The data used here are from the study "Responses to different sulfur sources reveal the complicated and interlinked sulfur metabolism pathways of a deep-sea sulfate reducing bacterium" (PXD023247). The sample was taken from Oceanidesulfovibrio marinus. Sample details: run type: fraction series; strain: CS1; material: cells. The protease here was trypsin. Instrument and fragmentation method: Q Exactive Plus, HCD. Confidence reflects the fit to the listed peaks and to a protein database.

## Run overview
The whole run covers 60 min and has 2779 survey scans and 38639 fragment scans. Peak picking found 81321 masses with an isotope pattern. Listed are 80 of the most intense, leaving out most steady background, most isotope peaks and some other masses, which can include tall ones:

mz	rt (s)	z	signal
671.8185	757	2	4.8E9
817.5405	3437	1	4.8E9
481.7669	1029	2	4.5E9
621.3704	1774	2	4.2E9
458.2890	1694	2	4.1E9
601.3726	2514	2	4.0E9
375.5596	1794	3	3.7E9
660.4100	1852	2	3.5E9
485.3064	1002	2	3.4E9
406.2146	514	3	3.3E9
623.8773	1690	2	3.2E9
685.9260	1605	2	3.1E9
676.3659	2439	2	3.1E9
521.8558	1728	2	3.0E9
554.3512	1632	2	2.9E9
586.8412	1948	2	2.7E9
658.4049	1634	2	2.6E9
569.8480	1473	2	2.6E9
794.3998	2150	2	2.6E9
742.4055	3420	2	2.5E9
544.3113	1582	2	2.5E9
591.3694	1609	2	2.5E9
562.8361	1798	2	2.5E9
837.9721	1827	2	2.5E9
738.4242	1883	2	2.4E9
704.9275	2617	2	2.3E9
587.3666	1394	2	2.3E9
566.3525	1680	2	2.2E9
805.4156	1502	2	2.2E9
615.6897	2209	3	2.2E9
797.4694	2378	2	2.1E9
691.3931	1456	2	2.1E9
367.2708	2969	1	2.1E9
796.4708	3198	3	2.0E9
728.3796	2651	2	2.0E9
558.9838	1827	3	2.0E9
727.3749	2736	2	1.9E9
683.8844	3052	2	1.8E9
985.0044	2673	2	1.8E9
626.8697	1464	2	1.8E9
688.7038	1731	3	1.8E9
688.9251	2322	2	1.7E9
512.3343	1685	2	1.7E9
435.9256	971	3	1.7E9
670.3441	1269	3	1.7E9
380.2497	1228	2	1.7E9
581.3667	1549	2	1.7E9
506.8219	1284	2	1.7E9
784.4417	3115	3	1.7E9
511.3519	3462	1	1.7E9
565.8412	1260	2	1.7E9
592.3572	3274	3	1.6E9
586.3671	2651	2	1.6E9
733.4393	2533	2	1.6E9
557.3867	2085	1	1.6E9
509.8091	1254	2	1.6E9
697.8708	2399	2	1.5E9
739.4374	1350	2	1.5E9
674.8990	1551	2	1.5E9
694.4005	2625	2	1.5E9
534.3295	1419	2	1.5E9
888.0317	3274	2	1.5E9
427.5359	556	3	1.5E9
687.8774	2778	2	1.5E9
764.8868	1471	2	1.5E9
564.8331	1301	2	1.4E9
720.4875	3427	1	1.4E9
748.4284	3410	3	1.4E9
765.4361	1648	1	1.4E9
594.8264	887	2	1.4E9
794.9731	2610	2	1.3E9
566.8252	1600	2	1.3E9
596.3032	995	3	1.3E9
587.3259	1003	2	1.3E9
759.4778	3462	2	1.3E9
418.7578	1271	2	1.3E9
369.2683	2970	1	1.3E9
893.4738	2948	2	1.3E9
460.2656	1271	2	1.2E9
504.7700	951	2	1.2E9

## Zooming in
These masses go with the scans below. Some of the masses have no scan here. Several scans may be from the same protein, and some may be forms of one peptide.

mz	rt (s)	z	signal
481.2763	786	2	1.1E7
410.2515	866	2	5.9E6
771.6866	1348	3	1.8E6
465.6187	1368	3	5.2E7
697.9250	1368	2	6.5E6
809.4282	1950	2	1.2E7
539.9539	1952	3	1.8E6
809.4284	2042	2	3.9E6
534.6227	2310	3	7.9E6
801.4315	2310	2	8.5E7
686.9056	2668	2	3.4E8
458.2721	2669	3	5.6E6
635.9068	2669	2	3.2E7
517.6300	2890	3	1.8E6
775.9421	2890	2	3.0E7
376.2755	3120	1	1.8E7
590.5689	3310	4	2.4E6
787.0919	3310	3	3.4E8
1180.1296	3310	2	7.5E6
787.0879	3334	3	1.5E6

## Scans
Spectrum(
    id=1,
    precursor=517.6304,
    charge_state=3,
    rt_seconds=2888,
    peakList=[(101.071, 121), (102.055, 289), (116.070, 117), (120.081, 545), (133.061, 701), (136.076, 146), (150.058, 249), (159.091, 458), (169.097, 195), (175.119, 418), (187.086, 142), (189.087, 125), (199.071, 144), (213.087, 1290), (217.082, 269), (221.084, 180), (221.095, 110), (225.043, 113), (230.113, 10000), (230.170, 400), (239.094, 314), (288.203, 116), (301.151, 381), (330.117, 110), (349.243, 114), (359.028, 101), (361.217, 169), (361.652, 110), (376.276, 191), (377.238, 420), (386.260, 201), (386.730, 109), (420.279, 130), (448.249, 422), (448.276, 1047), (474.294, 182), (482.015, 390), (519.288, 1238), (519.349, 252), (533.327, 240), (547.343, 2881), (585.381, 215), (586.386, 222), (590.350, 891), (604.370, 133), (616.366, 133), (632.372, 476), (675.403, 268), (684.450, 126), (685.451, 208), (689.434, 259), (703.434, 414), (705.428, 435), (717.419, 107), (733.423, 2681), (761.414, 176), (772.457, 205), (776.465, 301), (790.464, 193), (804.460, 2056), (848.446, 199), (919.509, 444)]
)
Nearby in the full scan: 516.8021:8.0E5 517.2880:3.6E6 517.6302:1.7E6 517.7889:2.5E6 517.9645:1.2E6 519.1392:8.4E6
Candidates: {"(tmt)-GVFGLSEIASSVR": "high, 99%"}
Protein: D-lactate dehydrogenase (cytochrome) (DQK91_07970, A0A6P1ZIW2)
Peak identities:
imm(E)	102.055
imm(F)	120.081
y1	175.119
whole tag	230.170
y3	361.217
b2	386.260
y4	448.249
y5	519.288
b3	533.327
b4	590.350
y6	632.372
b5	703.434
y7	761.414
b6-H2O	772.457
b6	790.464
y8	848.446
b7	919.509

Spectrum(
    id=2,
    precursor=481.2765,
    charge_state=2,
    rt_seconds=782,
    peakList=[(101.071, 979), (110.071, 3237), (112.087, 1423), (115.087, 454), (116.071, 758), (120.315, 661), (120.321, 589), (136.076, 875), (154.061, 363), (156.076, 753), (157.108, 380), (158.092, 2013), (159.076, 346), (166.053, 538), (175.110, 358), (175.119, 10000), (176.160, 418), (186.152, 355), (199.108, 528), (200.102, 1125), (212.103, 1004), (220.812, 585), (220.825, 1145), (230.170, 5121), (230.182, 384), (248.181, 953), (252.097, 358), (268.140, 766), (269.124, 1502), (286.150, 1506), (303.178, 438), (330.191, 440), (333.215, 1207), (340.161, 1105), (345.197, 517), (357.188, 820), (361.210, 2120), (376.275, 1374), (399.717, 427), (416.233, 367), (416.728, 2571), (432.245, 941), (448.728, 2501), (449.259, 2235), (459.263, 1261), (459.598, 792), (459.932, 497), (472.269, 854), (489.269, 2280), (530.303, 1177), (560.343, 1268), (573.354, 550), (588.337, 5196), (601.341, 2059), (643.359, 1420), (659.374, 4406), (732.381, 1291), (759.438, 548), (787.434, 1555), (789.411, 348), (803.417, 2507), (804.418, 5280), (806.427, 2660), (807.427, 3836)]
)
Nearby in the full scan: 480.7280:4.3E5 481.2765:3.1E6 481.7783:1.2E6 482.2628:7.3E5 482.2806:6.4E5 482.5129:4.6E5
Candidates: {"(tmt)-MAGVAQR": "high, 99%"}
Protein: Methyl-accepting chemotaxis protein (E8L03_07410, A0ABX6NDT7)
Peak identities:
imm(Q)	101.071
imm(R-NH3)	112.087
y1-H2O	157.108
y1-NH3	158.092
y1	175.119
whole tag	230.170
y2-NH3	286.150
y2	303.178
a1	333.215
y3-NH3	357.188
b1	361.210
b2	432.245
prec-H2O^2+	472.269
b3	489.269
y5	530.303
a4	560.343
b4	588.337
y6	601.341
b5	659.374
a6	759.438
b6	787.434

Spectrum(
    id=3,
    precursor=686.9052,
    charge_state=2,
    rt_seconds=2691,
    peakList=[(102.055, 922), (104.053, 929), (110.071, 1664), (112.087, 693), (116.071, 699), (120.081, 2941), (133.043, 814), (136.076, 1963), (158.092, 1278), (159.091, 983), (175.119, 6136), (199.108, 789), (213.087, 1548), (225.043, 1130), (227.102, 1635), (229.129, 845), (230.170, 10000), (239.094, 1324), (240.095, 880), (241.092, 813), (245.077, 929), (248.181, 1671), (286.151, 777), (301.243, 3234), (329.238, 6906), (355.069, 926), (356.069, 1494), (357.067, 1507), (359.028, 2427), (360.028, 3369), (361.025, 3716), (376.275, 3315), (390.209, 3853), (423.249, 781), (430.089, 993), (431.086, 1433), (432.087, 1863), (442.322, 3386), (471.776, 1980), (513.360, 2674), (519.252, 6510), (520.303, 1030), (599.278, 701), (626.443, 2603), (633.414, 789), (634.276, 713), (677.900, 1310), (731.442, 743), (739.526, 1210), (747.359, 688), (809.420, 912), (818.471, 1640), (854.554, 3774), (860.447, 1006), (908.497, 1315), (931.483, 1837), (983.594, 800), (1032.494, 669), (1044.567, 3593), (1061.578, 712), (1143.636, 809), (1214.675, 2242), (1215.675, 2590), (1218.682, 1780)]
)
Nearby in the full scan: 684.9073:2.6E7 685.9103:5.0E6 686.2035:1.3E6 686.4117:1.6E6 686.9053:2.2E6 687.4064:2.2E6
Candidates: {"(tmt)-VIALLDESGAR": "high, 99%"}
Protein: Alanine--tRNA ligase (alaS, A0ABX6NMT4)
Peak identities:
imm(E)	102.055
imm(R-NH3)	112.087
y1-NH3	158.092
y1	175.119
y2-NH3	229.129
whole tag	230.170
DE internal	245.077
y3-NH3	286.151
a1	301.243
b1	329.238
y4	390.209
b2	442.322
b3	513.360
y5	519.252
b4	626.443
y6	634.276
prec-H2O^2+	677.900
b5	739.526
y7	747.359
b6	854.554
y8	860.447
y9	931.483
b7	983.594
y10	1044.567

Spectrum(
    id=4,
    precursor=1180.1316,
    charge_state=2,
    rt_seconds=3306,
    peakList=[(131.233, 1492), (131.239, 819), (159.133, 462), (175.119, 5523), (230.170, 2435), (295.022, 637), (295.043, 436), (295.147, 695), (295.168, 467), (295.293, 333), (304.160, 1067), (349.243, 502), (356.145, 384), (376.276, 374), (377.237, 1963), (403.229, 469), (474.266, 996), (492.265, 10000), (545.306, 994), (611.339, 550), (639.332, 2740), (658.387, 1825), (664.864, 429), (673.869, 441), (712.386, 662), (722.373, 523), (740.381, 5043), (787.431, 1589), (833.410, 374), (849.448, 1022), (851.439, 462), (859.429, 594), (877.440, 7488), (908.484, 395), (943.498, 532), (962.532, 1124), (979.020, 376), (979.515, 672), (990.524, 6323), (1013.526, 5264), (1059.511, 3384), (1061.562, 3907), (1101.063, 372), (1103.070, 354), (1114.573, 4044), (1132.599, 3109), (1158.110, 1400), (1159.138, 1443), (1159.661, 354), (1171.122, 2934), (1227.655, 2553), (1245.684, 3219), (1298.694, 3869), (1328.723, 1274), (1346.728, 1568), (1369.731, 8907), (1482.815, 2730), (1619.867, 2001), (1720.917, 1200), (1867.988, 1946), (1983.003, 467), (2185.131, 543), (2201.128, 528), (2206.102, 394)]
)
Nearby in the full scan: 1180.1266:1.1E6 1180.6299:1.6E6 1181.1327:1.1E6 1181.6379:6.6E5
Candidates: {"(tmt)-FDFTHIAALTPEEIAAVER": "high, 99%"}
Protein: Alanine--tRNA ligase (alaS, A0ABX6NMT4)
Peak identities:
y1	175.119
whole tag	230.170
y2	304.160
a1	349.243
PEE internal	356.145
b1	377.237
y3	403.229
y4	474.266
b2	492.265
y5	545.306
a3	611.339
b3	639.332
y6	658.387
b10-H2O^2+	664.864
b10^2+	673.869
a4	712.386
b4-H2O	722.373
b4	740.381
y7	787.431
a5	849.448
b13^2+	851.439
b5-H2O	859.429
b5	877.440
b15^2+	943.498
a6	962.532
b16^2+	979.020
b16^2+ isotope	979.515
b6	990.524
y9	1013.526
b7	1061.562
y10	1114.573
b8	1132.599
prec-H2O^2+	1171.122
y11	1227.655
b9	1245.684
y12	1298.694
b10-H2O	1328.723
b10	1346.728
y13	1369.731
y14	1482.815
y15	1619.867
y16	1720.917
y17	1867.988
y18	1983.003
b18	2185.131

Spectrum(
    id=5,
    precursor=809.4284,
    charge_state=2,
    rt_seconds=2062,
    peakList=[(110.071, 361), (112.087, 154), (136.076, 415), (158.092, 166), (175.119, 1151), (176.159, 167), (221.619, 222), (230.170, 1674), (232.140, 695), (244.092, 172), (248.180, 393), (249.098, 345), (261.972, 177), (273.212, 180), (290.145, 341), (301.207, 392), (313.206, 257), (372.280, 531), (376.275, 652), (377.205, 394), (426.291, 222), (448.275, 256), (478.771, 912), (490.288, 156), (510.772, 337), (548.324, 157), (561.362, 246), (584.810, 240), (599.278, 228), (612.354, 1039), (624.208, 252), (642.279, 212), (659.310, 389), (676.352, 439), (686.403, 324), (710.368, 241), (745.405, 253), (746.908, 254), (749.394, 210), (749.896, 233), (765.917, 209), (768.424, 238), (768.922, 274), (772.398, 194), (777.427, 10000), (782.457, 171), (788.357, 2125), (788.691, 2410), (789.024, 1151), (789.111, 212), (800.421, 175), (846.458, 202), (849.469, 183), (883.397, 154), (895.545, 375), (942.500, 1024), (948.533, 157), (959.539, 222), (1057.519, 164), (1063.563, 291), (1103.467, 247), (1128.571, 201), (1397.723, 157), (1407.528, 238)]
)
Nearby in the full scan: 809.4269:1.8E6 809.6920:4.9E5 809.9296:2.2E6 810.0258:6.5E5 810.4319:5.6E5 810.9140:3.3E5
Candidates: {"(tmt)-M(ox)IADGILPSNEGR": "high, 99%"}
Protein: Alanine--tRNA ligase (alaS, A0ABX6NMT4)
Peak identities:
imm(R-NH3)	112.087
y1-NH3	158.092
y1	175.119
whole tag	230.170
y2	232.140
b1	377.205
b2-CH4SO	426.291
b2	490.288
b4-CH4SO	612.354
y6-NH3	642.279
y6	659.310
b4	676.352
y7	772.398
prec-CH4SO^2+	777.427
b6-CH4SO	782.457
prec-H2O^2+	800.421
b6	846.458
b7-CH4SO	895.545
y9	942.500
b7	959.539
y10	1057.519
y11	1128.571

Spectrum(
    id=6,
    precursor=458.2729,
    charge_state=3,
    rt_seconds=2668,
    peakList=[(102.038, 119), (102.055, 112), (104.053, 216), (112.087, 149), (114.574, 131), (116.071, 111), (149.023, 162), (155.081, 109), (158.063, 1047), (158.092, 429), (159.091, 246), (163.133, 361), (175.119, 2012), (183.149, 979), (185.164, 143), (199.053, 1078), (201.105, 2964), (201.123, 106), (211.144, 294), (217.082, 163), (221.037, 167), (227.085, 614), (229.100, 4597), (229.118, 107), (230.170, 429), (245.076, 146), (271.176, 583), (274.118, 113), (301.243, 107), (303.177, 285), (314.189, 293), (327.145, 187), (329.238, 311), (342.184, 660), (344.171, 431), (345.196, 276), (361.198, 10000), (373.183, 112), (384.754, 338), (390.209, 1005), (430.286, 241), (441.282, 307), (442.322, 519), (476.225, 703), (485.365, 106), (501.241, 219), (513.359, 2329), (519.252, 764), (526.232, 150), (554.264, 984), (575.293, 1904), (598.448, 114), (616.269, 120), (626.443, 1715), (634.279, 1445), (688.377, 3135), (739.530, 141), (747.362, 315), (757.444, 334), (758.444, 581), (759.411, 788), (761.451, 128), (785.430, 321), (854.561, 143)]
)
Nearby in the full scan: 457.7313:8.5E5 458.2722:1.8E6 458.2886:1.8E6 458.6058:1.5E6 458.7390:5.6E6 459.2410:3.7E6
The same neutral mass as scan 3, in a different charge state and at about the same time. Shared peaks include scan 3's b4, b5, b6, y1, y4, y5, y6 and y7.
Candidates: {"(tmt)-VIALLDESGAR": "high, 99%"}
Protein: Alanine--tRNA ligase (alaS, A0ABX6NMT4)
Peak identities:
imm(E)	102.055
imm(R-NH3)	112.087
y1-NH3	158.092
y1	175.119
whole tag	230.170
a1	301.243
y3	303.177
b1	329.238
y4-NH3	373.183
y4	390.209
b2	442.322
a3	485.365
y5-H2O	501.241
b3	513.359
y5	519.252
a4	598.448
y6-H2O	616.269
b4	626.443
y6	634.279
b5	739.530
y7	747.362
b6	854.561

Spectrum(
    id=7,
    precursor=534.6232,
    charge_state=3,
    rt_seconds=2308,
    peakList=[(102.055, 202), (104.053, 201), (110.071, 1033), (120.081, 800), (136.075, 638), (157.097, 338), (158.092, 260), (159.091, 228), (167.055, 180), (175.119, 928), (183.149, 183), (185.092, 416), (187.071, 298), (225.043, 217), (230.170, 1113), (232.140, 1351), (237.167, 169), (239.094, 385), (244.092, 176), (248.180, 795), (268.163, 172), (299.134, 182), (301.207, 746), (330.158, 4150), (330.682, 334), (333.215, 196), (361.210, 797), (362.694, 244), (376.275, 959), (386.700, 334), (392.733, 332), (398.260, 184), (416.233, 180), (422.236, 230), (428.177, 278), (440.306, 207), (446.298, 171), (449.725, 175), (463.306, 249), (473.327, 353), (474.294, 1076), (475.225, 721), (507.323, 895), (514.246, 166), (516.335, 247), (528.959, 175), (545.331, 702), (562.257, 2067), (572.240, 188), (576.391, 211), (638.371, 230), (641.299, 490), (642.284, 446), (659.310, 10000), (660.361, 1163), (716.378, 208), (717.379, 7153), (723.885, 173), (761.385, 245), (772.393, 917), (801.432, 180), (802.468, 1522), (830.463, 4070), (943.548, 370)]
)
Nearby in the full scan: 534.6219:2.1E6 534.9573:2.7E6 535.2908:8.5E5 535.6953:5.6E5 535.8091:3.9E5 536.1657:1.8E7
Relative to scan 5, the neutral mass is about 15.99 Da lighter. The peaks in common include scan 5's y1, y2, y6 and y7. Shifted by that mass: that scan's b1 to 361.210, b2 to 474.294, b4 to 660.361, b6 to 830.463, b7 to 943.548.
Candidates: {"(tmt)-MIADGILPSNEGR": "high, 99%"}
Protein: Alanine--tRNA ligase (alaS, A0ABX6NMT4)
Peak identities:
imm(E)	102.055
imm(M)	104.053
PS-CO internal	157.097
y1-NH3	158.092
y1	175.119
PS internal	185.092
AD internal	187.071
whole tag	230.170
y2	232.140
NE internal	244.092
PSN internal	299.134
y6^2+	330.158
a1	333.215
b1	361.210
y7^2+	386.700
PSNE internal	428.177
a2	446.298
b2	474.294
y4	475.225
b3	545.331
y5	562.257
y6-H2O	641.299
y6-NH3	642.284
y6	659.310
b4	660.361
b5	717.379
y7	772.393
prec^2+	801.432
a6	802.468
b6	830.463
b7	943.548

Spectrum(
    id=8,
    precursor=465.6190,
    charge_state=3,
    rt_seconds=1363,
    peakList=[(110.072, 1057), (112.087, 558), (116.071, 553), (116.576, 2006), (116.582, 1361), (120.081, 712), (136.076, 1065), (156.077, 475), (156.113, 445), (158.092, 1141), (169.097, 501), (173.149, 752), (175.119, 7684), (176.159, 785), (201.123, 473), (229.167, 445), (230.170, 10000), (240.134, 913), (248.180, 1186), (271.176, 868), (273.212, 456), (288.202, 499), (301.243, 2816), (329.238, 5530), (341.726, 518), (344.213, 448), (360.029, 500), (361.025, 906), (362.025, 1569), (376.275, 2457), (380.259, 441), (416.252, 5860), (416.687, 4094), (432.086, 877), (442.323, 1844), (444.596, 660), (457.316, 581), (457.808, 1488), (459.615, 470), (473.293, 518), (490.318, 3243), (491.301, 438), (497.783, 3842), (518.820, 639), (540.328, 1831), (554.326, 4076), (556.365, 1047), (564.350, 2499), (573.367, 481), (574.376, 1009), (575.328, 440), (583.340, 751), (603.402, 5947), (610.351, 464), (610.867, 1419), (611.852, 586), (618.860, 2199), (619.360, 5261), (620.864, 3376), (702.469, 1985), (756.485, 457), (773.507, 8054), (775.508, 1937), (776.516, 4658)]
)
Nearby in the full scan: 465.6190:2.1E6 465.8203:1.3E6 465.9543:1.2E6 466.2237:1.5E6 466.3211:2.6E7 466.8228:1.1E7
Candidates: {"(tmt)-EK(tmt)DYIIR": "high, 99%"}
Protein: Methyl-accepting chemotaxis protein (E8L03_07410, A0ABX6NDT7)
Peak identities:
imm(R-NH3)	112.087
imm(Y)	136.076
y1-NH3	158.092
y1	175.119
whole tag	230.170
y2-NH3	271.176
y2	288.202
b3^2+	416.252
prec-H2O^3+	459.615
b4^2+	497.783
y6^2+	518.820
b5^2+	554.326
y4	564.350
b6^2+	610.867

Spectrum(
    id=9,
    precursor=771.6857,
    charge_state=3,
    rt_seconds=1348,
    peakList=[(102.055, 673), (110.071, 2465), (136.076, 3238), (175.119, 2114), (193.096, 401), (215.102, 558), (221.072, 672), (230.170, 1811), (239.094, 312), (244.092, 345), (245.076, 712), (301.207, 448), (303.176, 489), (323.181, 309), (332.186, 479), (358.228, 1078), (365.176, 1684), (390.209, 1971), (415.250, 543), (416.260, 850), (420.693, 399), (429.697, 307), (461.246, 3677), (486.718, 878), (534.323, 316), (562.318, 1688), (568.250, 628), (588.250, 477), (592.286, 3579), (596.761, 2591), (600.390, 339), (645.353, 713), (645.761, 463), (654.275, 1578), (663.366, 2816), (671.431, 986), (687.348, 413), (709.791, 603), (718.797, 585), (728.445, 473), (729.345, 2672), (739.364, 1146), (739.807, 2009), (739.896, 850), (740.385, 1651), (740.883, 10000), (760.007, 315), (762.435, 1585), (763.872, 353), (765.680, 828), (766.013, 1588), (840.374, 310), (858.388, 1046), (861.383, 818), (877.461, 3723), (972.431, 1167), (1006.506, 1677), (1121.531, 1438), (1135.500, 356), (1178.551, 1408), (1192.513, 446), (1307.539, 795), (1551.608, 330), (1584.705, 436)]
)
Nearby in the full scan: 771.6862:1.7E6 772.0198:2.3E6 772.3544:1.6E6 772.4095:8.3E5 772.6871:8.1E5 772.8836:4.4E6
Candidates: {"(tmt)-QGFTVDEN(deam)GYNEHMASQR": "high, 99%"}
Protein: Alanine--tRNA ligase (alaS, A0ABX6NMT4)
Peak identities:
imm(E)	102.055
imm(H)	110.071
imm(Y)	136.076
y1	175.119
VD internal	215.102
whole tag	230.170
NE internal	244.092
DE internal	245.076
y2	303.176
b1	358.228
y6^2+	365.176
y3	390.209
b2	415.250
y7-H2O^2+	420.693
y7^2+	429.697
y4	461.246
y8^2+	486.718
a3	534.323
b3	562.318
y9^2+	568.250
y10-NH3^2+	588.250
y5	592.286
y10^2+	596.761
b4-H2O	645.353
y11-NH3^2+	645.761
y11^2+	654.275
b4	663.366
y12-H2O^2+	709.791
y12^2+	718.797
y6	729.345
b5	762.435
prec-H2O^3+	765.680
prec-NH3^3+	766.013
y7-H2O	840.374
y7	858.388
b13^2+	861.383
b6	877.461
y8	972.431
b7	1006.506
b8	1121.531
y9	1135.500
b9	1178.551
y10	1192.513
y11	1307.539
y13	1551.608
b12	1584.705

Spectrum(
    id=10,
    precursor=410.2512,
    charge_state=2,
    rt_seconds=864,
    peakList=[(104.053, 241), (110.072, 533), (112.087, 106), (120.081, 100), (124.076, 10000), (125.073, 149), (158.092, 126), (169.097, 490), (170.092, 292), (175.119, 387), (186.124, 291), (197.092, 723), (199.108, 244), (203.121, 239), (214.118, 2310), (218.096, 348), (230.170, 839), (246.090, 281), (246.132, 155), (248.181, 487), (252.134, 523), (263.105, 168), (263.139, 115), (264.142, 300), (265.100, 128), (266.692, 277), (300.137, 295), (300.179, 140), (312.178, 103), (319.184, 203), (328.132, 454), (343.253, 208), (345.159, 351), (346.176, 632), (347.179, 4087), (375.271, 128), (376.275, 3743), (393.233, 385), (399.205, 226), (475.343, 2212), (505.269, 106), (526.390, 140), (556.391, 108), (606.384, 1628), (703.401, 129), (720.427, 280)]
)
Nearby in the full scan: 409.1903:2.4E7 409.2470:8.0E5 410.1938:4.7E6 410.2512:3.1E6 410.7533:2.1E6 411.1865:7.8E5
Candidates: not identified

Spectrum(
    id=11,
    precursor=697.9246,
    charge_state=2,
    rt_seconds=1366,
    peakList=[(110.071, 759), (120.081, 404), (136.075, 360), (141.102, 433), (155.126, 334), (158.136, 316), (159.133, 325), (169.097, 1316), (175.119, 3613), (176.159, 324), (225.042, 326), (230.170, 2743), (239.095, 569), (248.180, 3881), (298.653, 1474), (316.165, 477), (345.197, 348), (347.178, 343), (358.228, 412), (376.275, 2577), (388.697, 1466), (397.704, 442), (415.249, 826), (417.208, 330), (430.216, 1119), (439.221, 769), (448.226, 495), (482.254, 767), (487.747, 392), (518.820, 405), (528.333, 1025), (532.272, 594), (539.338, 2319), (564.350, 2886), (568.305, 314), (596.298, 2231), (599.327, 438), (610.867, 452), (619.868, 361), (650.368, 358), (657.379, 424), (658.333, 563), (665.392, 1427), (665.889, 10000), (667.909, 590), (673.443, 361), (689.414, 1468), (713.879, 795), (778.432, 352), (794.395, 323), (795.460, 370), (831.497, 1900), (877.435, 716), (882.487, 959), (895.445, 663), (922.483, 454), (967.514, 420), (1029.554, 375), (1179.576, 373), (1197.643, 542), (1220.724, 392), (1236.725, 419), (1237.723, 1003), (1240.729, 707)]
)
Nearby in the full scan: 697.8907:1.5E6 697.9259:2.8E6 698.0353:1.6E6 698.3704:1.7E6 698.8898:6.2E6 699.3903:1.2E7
The same neutral mass as scan 8, in a different charge state and at about the same time. Shared peaks include that scan's b6^2+, y1, y4 and y6^2+.
Candidates: {"(tmt)-EK(tmt)DYIIR": "medium, 65%"}
Protein: Methyl-accepting chemotaxis protein (E8L03_07410, A0ABX6NDT7), if the peptide is right
Peak identities:
imm(Y)	136.075
y1	175.119
whole tag	230.170
y6^2+	518.820
y4	564.350
b6^2+	610.867
prec-NH3^2+	689.414
b3	831.497
b6	1220.724
Looks chimeric with: (tmt)-DHNPTTPAFSQQYK(tmt), charge 3, m/z 698.04; its peaks: y1 376.275, b2 482.254, y2 539.338, b3 596.298, b5 794.395, y4 795.460, y5 882.487, b6 895.445, y6 1029.554, y8 1197.643

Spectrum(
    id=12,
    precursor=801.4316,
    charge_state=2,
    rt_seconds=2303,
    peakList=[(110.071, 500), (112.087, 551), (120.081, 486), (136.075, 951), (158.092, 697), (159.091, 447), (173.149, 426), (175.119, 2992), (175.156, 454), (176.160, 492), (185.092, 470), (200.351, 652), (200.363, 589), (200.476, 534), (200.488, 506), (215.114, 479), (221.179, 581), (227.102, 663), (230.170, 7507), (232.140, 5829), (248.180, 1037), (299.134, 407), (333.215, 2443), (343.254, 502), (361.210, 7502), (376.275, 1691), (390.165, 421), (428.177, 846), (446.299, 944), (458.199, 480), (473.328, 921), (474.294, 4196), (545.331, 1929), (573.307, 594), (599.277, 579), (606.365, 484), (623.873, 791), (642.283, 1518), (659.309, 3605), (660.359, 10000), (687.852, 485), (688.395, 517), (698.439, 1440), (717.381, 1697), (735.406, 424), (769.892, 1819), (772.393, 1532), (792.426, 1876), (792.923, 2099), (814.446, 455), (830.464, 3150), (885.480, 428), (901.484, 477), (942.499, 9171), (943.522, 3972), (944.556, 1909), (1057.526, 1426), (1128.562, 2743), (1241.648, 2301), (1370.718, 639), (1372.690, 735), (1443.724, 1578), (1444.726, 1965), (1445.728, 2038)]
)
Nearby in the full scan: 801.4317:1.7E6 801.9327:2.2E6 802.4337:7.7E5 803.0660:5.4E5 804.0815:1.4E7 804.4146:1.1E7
Same neutral mass as scan 7, in a different charge state and at about the same time. Recurring here: that scan's b3, b4, b5, b6, y1, y2, y6 and y7.
Candidates: {"(tmt)-MIADGILPSNEGR": "high, 99%"}
Protein: Alanine--tRNA ligase (alaS, A0ABX6NMT4)
Peak identities:
imm(R-NH3)	112.087
y1-NH3	158.092
y1	175.119
PS internal	185.092
y2-NH3	215.114
whole tag	230.170
y2	232.140
PSN internal	299.134
a1	333.215
b1	361.210
PSNE internal	428.177
a2	446.299
y4-NH3	458.199
b2	474.294
b3	545.331
y6-NH3	642.283
y6	659.309
b4	660.359
b5	717.381
y7	772.393
prec-H2O^2+	792.426
prec-NH3^2+	792.923
b6	830.464
y8	885.480
y9	942.499
y10	1057.526
y11	1128.562
y12	1241.648
b11	1370.718

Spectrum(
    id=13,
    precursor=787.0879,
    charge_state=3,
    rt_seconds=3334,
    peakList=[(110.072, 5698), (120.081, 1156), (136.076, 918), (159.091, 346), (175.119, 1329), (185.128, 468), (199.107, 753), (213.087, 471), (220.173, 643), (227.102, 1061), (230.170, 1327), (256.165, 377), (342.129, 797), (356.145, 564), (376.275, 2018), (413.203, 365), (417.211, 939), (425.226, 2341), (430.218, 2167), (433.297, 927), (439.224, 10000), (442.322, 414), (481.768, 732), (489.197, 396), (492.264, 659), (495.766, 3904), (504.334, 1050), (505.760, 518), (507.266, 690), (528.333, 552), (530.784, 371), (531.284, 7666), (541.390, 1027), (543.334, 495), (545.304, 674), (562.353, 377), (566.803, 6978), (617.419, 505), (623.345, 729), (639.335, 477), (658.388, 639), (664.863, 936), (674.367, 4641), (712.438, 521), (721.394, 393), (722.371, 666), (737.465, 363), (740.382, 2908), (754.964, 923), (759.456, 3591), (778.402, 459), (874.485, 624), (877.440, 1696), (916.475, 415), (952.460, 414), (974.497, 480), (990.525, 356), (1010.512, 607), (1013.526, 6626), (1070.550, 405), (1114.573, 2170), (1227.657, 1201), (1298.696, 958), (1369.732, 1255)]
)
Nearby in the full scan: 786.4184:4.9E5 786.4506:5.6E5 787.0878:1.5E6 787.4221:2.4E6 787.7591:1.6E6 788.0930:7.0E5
Same neutral mass as scan 4, at another charge and at about the same time. Shared peaks include scan 4's y1, y5, y6, y9, y10, y11, y12 and y13.
Candidates: {"(tmt)-FDFTHIAALTPEEIAAVER": "high, 99%"}
Protein: Alanine--tRNA ligase (alaS, A0ABX6NMT4)
Peak identities:
imm(H)	110.072
imm(F)	120.081
y1	175.119
IA internal	185.128
TP internal	199.107
PE internal	227.102
whole tag	230.170
IAA internal	256.165
PEE internal	356.145
b5-H2O^2+	430.218
b5^2+	439.224
b2	492.264
b6^2+	495.766
y9^2+	507.266
b7^2+	531.284
y5	545.304
b8^2+	566.803
b9^2+	623.345
b3	639.335
y6	658.388
b10-H2O^2+	664.863
b4-H2O	722.371
b4	740.382
b5	877.440
y8	916.475
b6	990.525
y9	1013.526
y10	1114.573
y11	1227.657
y12	1298.696
y13	1369.732

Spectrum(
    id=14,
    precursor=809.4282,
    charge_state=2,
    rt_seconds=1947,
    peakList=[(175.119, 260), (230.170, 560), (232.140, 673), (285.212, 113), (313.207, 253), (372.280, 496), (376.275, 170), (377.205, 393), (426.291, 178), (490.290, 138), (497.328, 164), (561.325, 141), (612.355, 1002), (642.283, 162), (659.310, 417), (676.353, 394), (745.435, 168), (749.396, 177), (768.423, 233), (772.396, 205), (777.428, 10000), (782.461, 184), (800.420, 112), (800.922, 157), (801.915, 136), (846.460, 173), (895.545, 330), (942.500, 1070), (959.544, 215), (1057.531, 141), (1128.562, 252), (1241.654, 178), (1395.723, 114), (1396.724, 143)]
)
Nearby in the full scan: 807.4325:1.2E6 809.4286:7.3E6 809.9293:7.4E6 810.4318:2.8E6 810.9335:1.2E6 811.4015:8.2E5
The same precursor as scan 5, but 2 min earlier. Shared peaks include scan 5's b7, y1, y2, y6, y7, y9, y10 and y11.
Candidates: {"(tmt)-M(ox)IADGILPSNEGR": "high, 99%"}
Protein: Alanine--tRNA ligase (alaS, A0ABX6NMT4)
Peak identities:
y1	175.119
whole tag	230.170
y2	232.140
b1	377.205
b2-CH4SO	426.291
b2	490.290
b3-CH4SO	497.328
b3	561.325
b4-CH4SO	612.355
y6-NH3	642.283
y6	659.310
b4	676.353
y7	772.396
prec-CH4SO^2+	777.428
b6-CH4SO	782.461
prec-H2O^2+	800.420
prec-H2O^2+ isotope	800.922
b6	846.460
b7-CH4SO	895.545
y9	942.500
b7	959.544
y10	1057.531
y11	1128.562
y12	1241.654

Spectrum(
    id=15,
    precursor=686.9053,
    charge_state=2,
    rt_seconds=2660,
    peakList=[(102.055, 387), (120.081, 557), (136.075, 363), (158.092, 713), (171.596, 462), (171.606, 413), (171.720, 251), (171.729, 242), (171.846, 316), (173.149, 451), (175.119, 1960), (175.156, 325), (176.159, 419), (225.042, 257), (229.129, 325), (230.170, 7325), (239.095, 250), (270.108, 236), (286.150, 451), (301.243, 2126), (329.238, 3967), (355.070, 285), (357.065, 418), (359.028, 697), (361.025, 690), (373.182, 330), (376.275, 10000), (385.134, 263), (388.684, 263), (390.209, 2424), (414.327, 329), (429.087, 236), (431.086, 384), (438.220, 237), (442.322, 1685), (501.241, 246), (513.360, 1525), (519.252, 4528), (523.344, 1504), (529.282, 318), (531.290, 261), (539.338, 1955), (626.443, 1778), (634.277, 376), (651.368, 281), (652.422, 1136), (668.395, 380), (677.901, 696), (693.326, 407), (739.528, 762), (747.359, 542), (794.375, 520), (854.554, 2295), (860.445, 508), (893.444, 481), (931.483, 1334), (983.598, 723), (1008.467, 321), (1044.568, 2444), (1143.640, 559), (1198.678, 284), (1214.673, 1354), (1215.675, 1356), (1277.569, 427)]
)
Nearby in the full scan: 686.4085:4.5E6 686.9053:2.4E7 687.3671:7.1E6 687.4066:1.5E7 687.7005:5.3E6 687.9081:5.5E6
The same precursor as scan 3. Recurring here: scan 3's y1, y4, y5, y6, y7, y8, y9 and y10.
Candidates: {"(tmt)-VIALLDESGAR": "high, 99%"}
Protein: Alanine--tRNA ligase (alaS, A0ABX6NMT4)
Peak identities:
imm(E)	102.055
y1-NH3	158.092
y1	175.119
y2-NH3	229.129
whole tag	230.170
y3-NH3	286.150
a1	301.243
b1	329.238
y4-NH3	373.182
y4	390.209
a2	414.327
b2	442.322
y5-H2O	501.241
b3	513.360
y5	519.252
b4	626.443
y6	634.277
prec-H2O^2+	677.901
b5	739.528
y7	747.359
b6	854.554
y8	860.445
y9	931.483
b7	983.598
y10	1044.568
b10	1198.678
Looks chimeric with: (tmt)-MNSMTVDGETILYK(tmt), charge 3, m/z 687.37; its peaks: y1 376.275, y2 539.338, y3 652.422, b4 693.326, b5 794.375, b6 893.444, b7 1008.467

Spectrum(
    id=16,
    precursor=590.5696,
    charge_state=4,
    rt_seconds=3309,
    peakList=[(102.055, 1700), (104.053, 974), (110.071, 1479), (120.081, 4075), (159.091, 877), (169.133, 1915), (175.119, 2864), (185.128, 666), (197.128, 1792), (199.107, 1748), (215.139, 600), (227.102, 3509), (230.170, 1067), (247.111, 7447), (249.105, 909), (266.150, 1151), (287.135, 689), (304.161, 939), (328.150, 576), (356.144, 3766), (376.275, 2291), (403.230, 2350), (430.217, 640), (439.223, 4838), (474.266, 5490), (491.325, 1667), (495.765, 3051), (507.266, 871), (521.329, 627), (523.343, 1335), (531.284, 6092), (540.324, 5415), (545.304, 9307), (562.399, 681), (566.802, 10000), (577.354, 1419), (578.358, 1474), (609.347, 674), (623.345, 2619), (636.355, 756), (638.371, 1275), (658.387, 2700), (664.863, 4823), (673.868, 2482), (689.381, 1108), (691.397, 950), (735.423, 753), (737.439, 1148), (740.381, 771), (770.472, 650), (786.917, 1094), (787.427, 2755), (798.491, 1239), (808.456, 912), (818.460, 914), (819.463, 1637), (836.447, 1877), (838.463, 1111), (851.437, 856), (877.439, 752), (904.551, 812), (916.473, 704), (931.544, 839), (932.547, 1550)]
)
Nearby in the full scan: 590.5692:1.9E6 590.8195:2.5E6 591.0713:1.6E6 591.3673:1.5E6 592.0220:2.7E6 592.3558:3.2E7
The same neutral mass as scan 4, at another charge and at about the same time. The peaks in common include that scan's b13^2+, y1, y2, y3, y4, y5, y6 and y7.
Candidates: {"(tmt)-FDFTHIAALTPEEIAAVER": "high, 99%"}
Protein: Alanine--tRNA ligase (alaS, A0ABX6NMT4)
Peak identities:
imm(E)	102.055
imm(H)	110.071
imm(F)	120.081
y1	175.119
IA internal	185.128
LT-H2O internal	197.128
TP internal	199.107
LT internal	215.139
PE internal	227.102
whole tag	230.170
y2-NH3	287.135
y2	304.161
TPE internal	328.150
PEE internal	356.144
y3	403.230
b5-H2O^2+	430.217
b5^2+	439.223
y4	474.266
b6^2+	495.765
y9^2+	507.266
b7^2+	531.284
y5	545.304
b8^2+	566.802
b9^2+	623.345
y6	658.387
b10-H2O^2+	664.863
b10^2+	673.868
b4	740.381
b12^2+	786.917
y7	787.427
b13^2+	851.437
b5	877.439
y8	916.473
Looks chimeric with: (tmt)-GYLAGFPVVDFK(tmt), charge 3, m/z 591.01; its peaks: y1 376.275, y2 523.343, y3 638.371, b5 691.397, y4 737.439, b6 838.463

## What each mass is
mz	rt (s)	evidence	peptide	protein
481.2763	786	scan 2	(tmt)-MAGVAQR	Methyl-accepting chemotaxis protein (A0ABX6NDT7)
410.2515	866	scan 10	unknown	-
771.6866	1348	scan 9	(tmt)-QGFTVDEN(deam)GYNEHMASQR	alaS
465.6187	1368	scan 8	(tmt)-EK(tmt)DYIIR	Methyl-accepting chemotaxis protein (A0ABX6NDT7)
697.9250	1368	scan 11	(tmt)-EK(tmt)DYIIR (uncertain)	Methyl-accepting chemotaxis protein (A0ABX6NDT7), if the peptide is right
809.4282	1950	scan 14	(tmt)-M(ox)IADGILPSNEGR	alaS
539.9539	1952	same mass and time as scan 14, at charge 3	(tmt)-M(ox)IADGILPSNEGR	alaS
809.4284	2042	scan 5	(tmt)-M(ox)IADGILPSNEGR	alaS
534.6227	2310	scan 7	(tmt)-MIADGILPSNEGR	alaS
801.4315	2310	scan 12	(tmt)-MIADGILPSNEGR	alaS
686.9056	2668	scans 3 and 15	(tmt)-VIALLDESGAR	alaS
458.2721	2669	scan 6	(tmt)-VIALLDESGAR	alaS
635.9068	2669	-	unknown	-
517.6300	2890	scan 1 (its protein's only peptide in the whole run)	(tmt)-GVFGLSEIASSVR	D-lactate dehydrogenase (cytochrome) (A0A6P1ZIW2) (rests on one peptide)
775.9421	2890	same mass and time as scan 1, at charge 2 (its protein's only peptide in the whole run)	(tmt)-GVFGLSEIASSVR	D-lactate dehydrogenase (cytochrome) (A0A6P1ZIW2) (rests on one peptide)
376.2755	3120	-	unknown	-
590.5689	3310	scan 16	(tmt)-FDFTHIAALTPEEIAAVER	alaS
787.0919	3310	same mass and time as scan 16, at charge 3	(tmt)-FDFTHIAALTPEEIAAVER	alaS
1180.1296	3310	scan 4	(tmt)-FDFTHIAALTPEEIAAVER	alaS
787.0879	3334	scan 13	(tmt)-FDFTHIAALTPEEIAAVER	alaS

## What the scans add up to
- Scans 2 and 8: 2 peptides of Methyl-accepting chemotaxis protein (E8L03_07410, A0ABX6NDT7). These scans cover residues 167-173 and 377-383 of its 662 residues. Scan 11 may belong here too.
- Scans 3, 4, 5, 6, 7, 9, 12, 13, 14, 15 and 16: 4 peptides of Alanine--tRNA ligase (alaS, A0ABX6NMT4). These scans cover residues 291-303, 417-434, 477-487 and 605-623 of its 885 residues.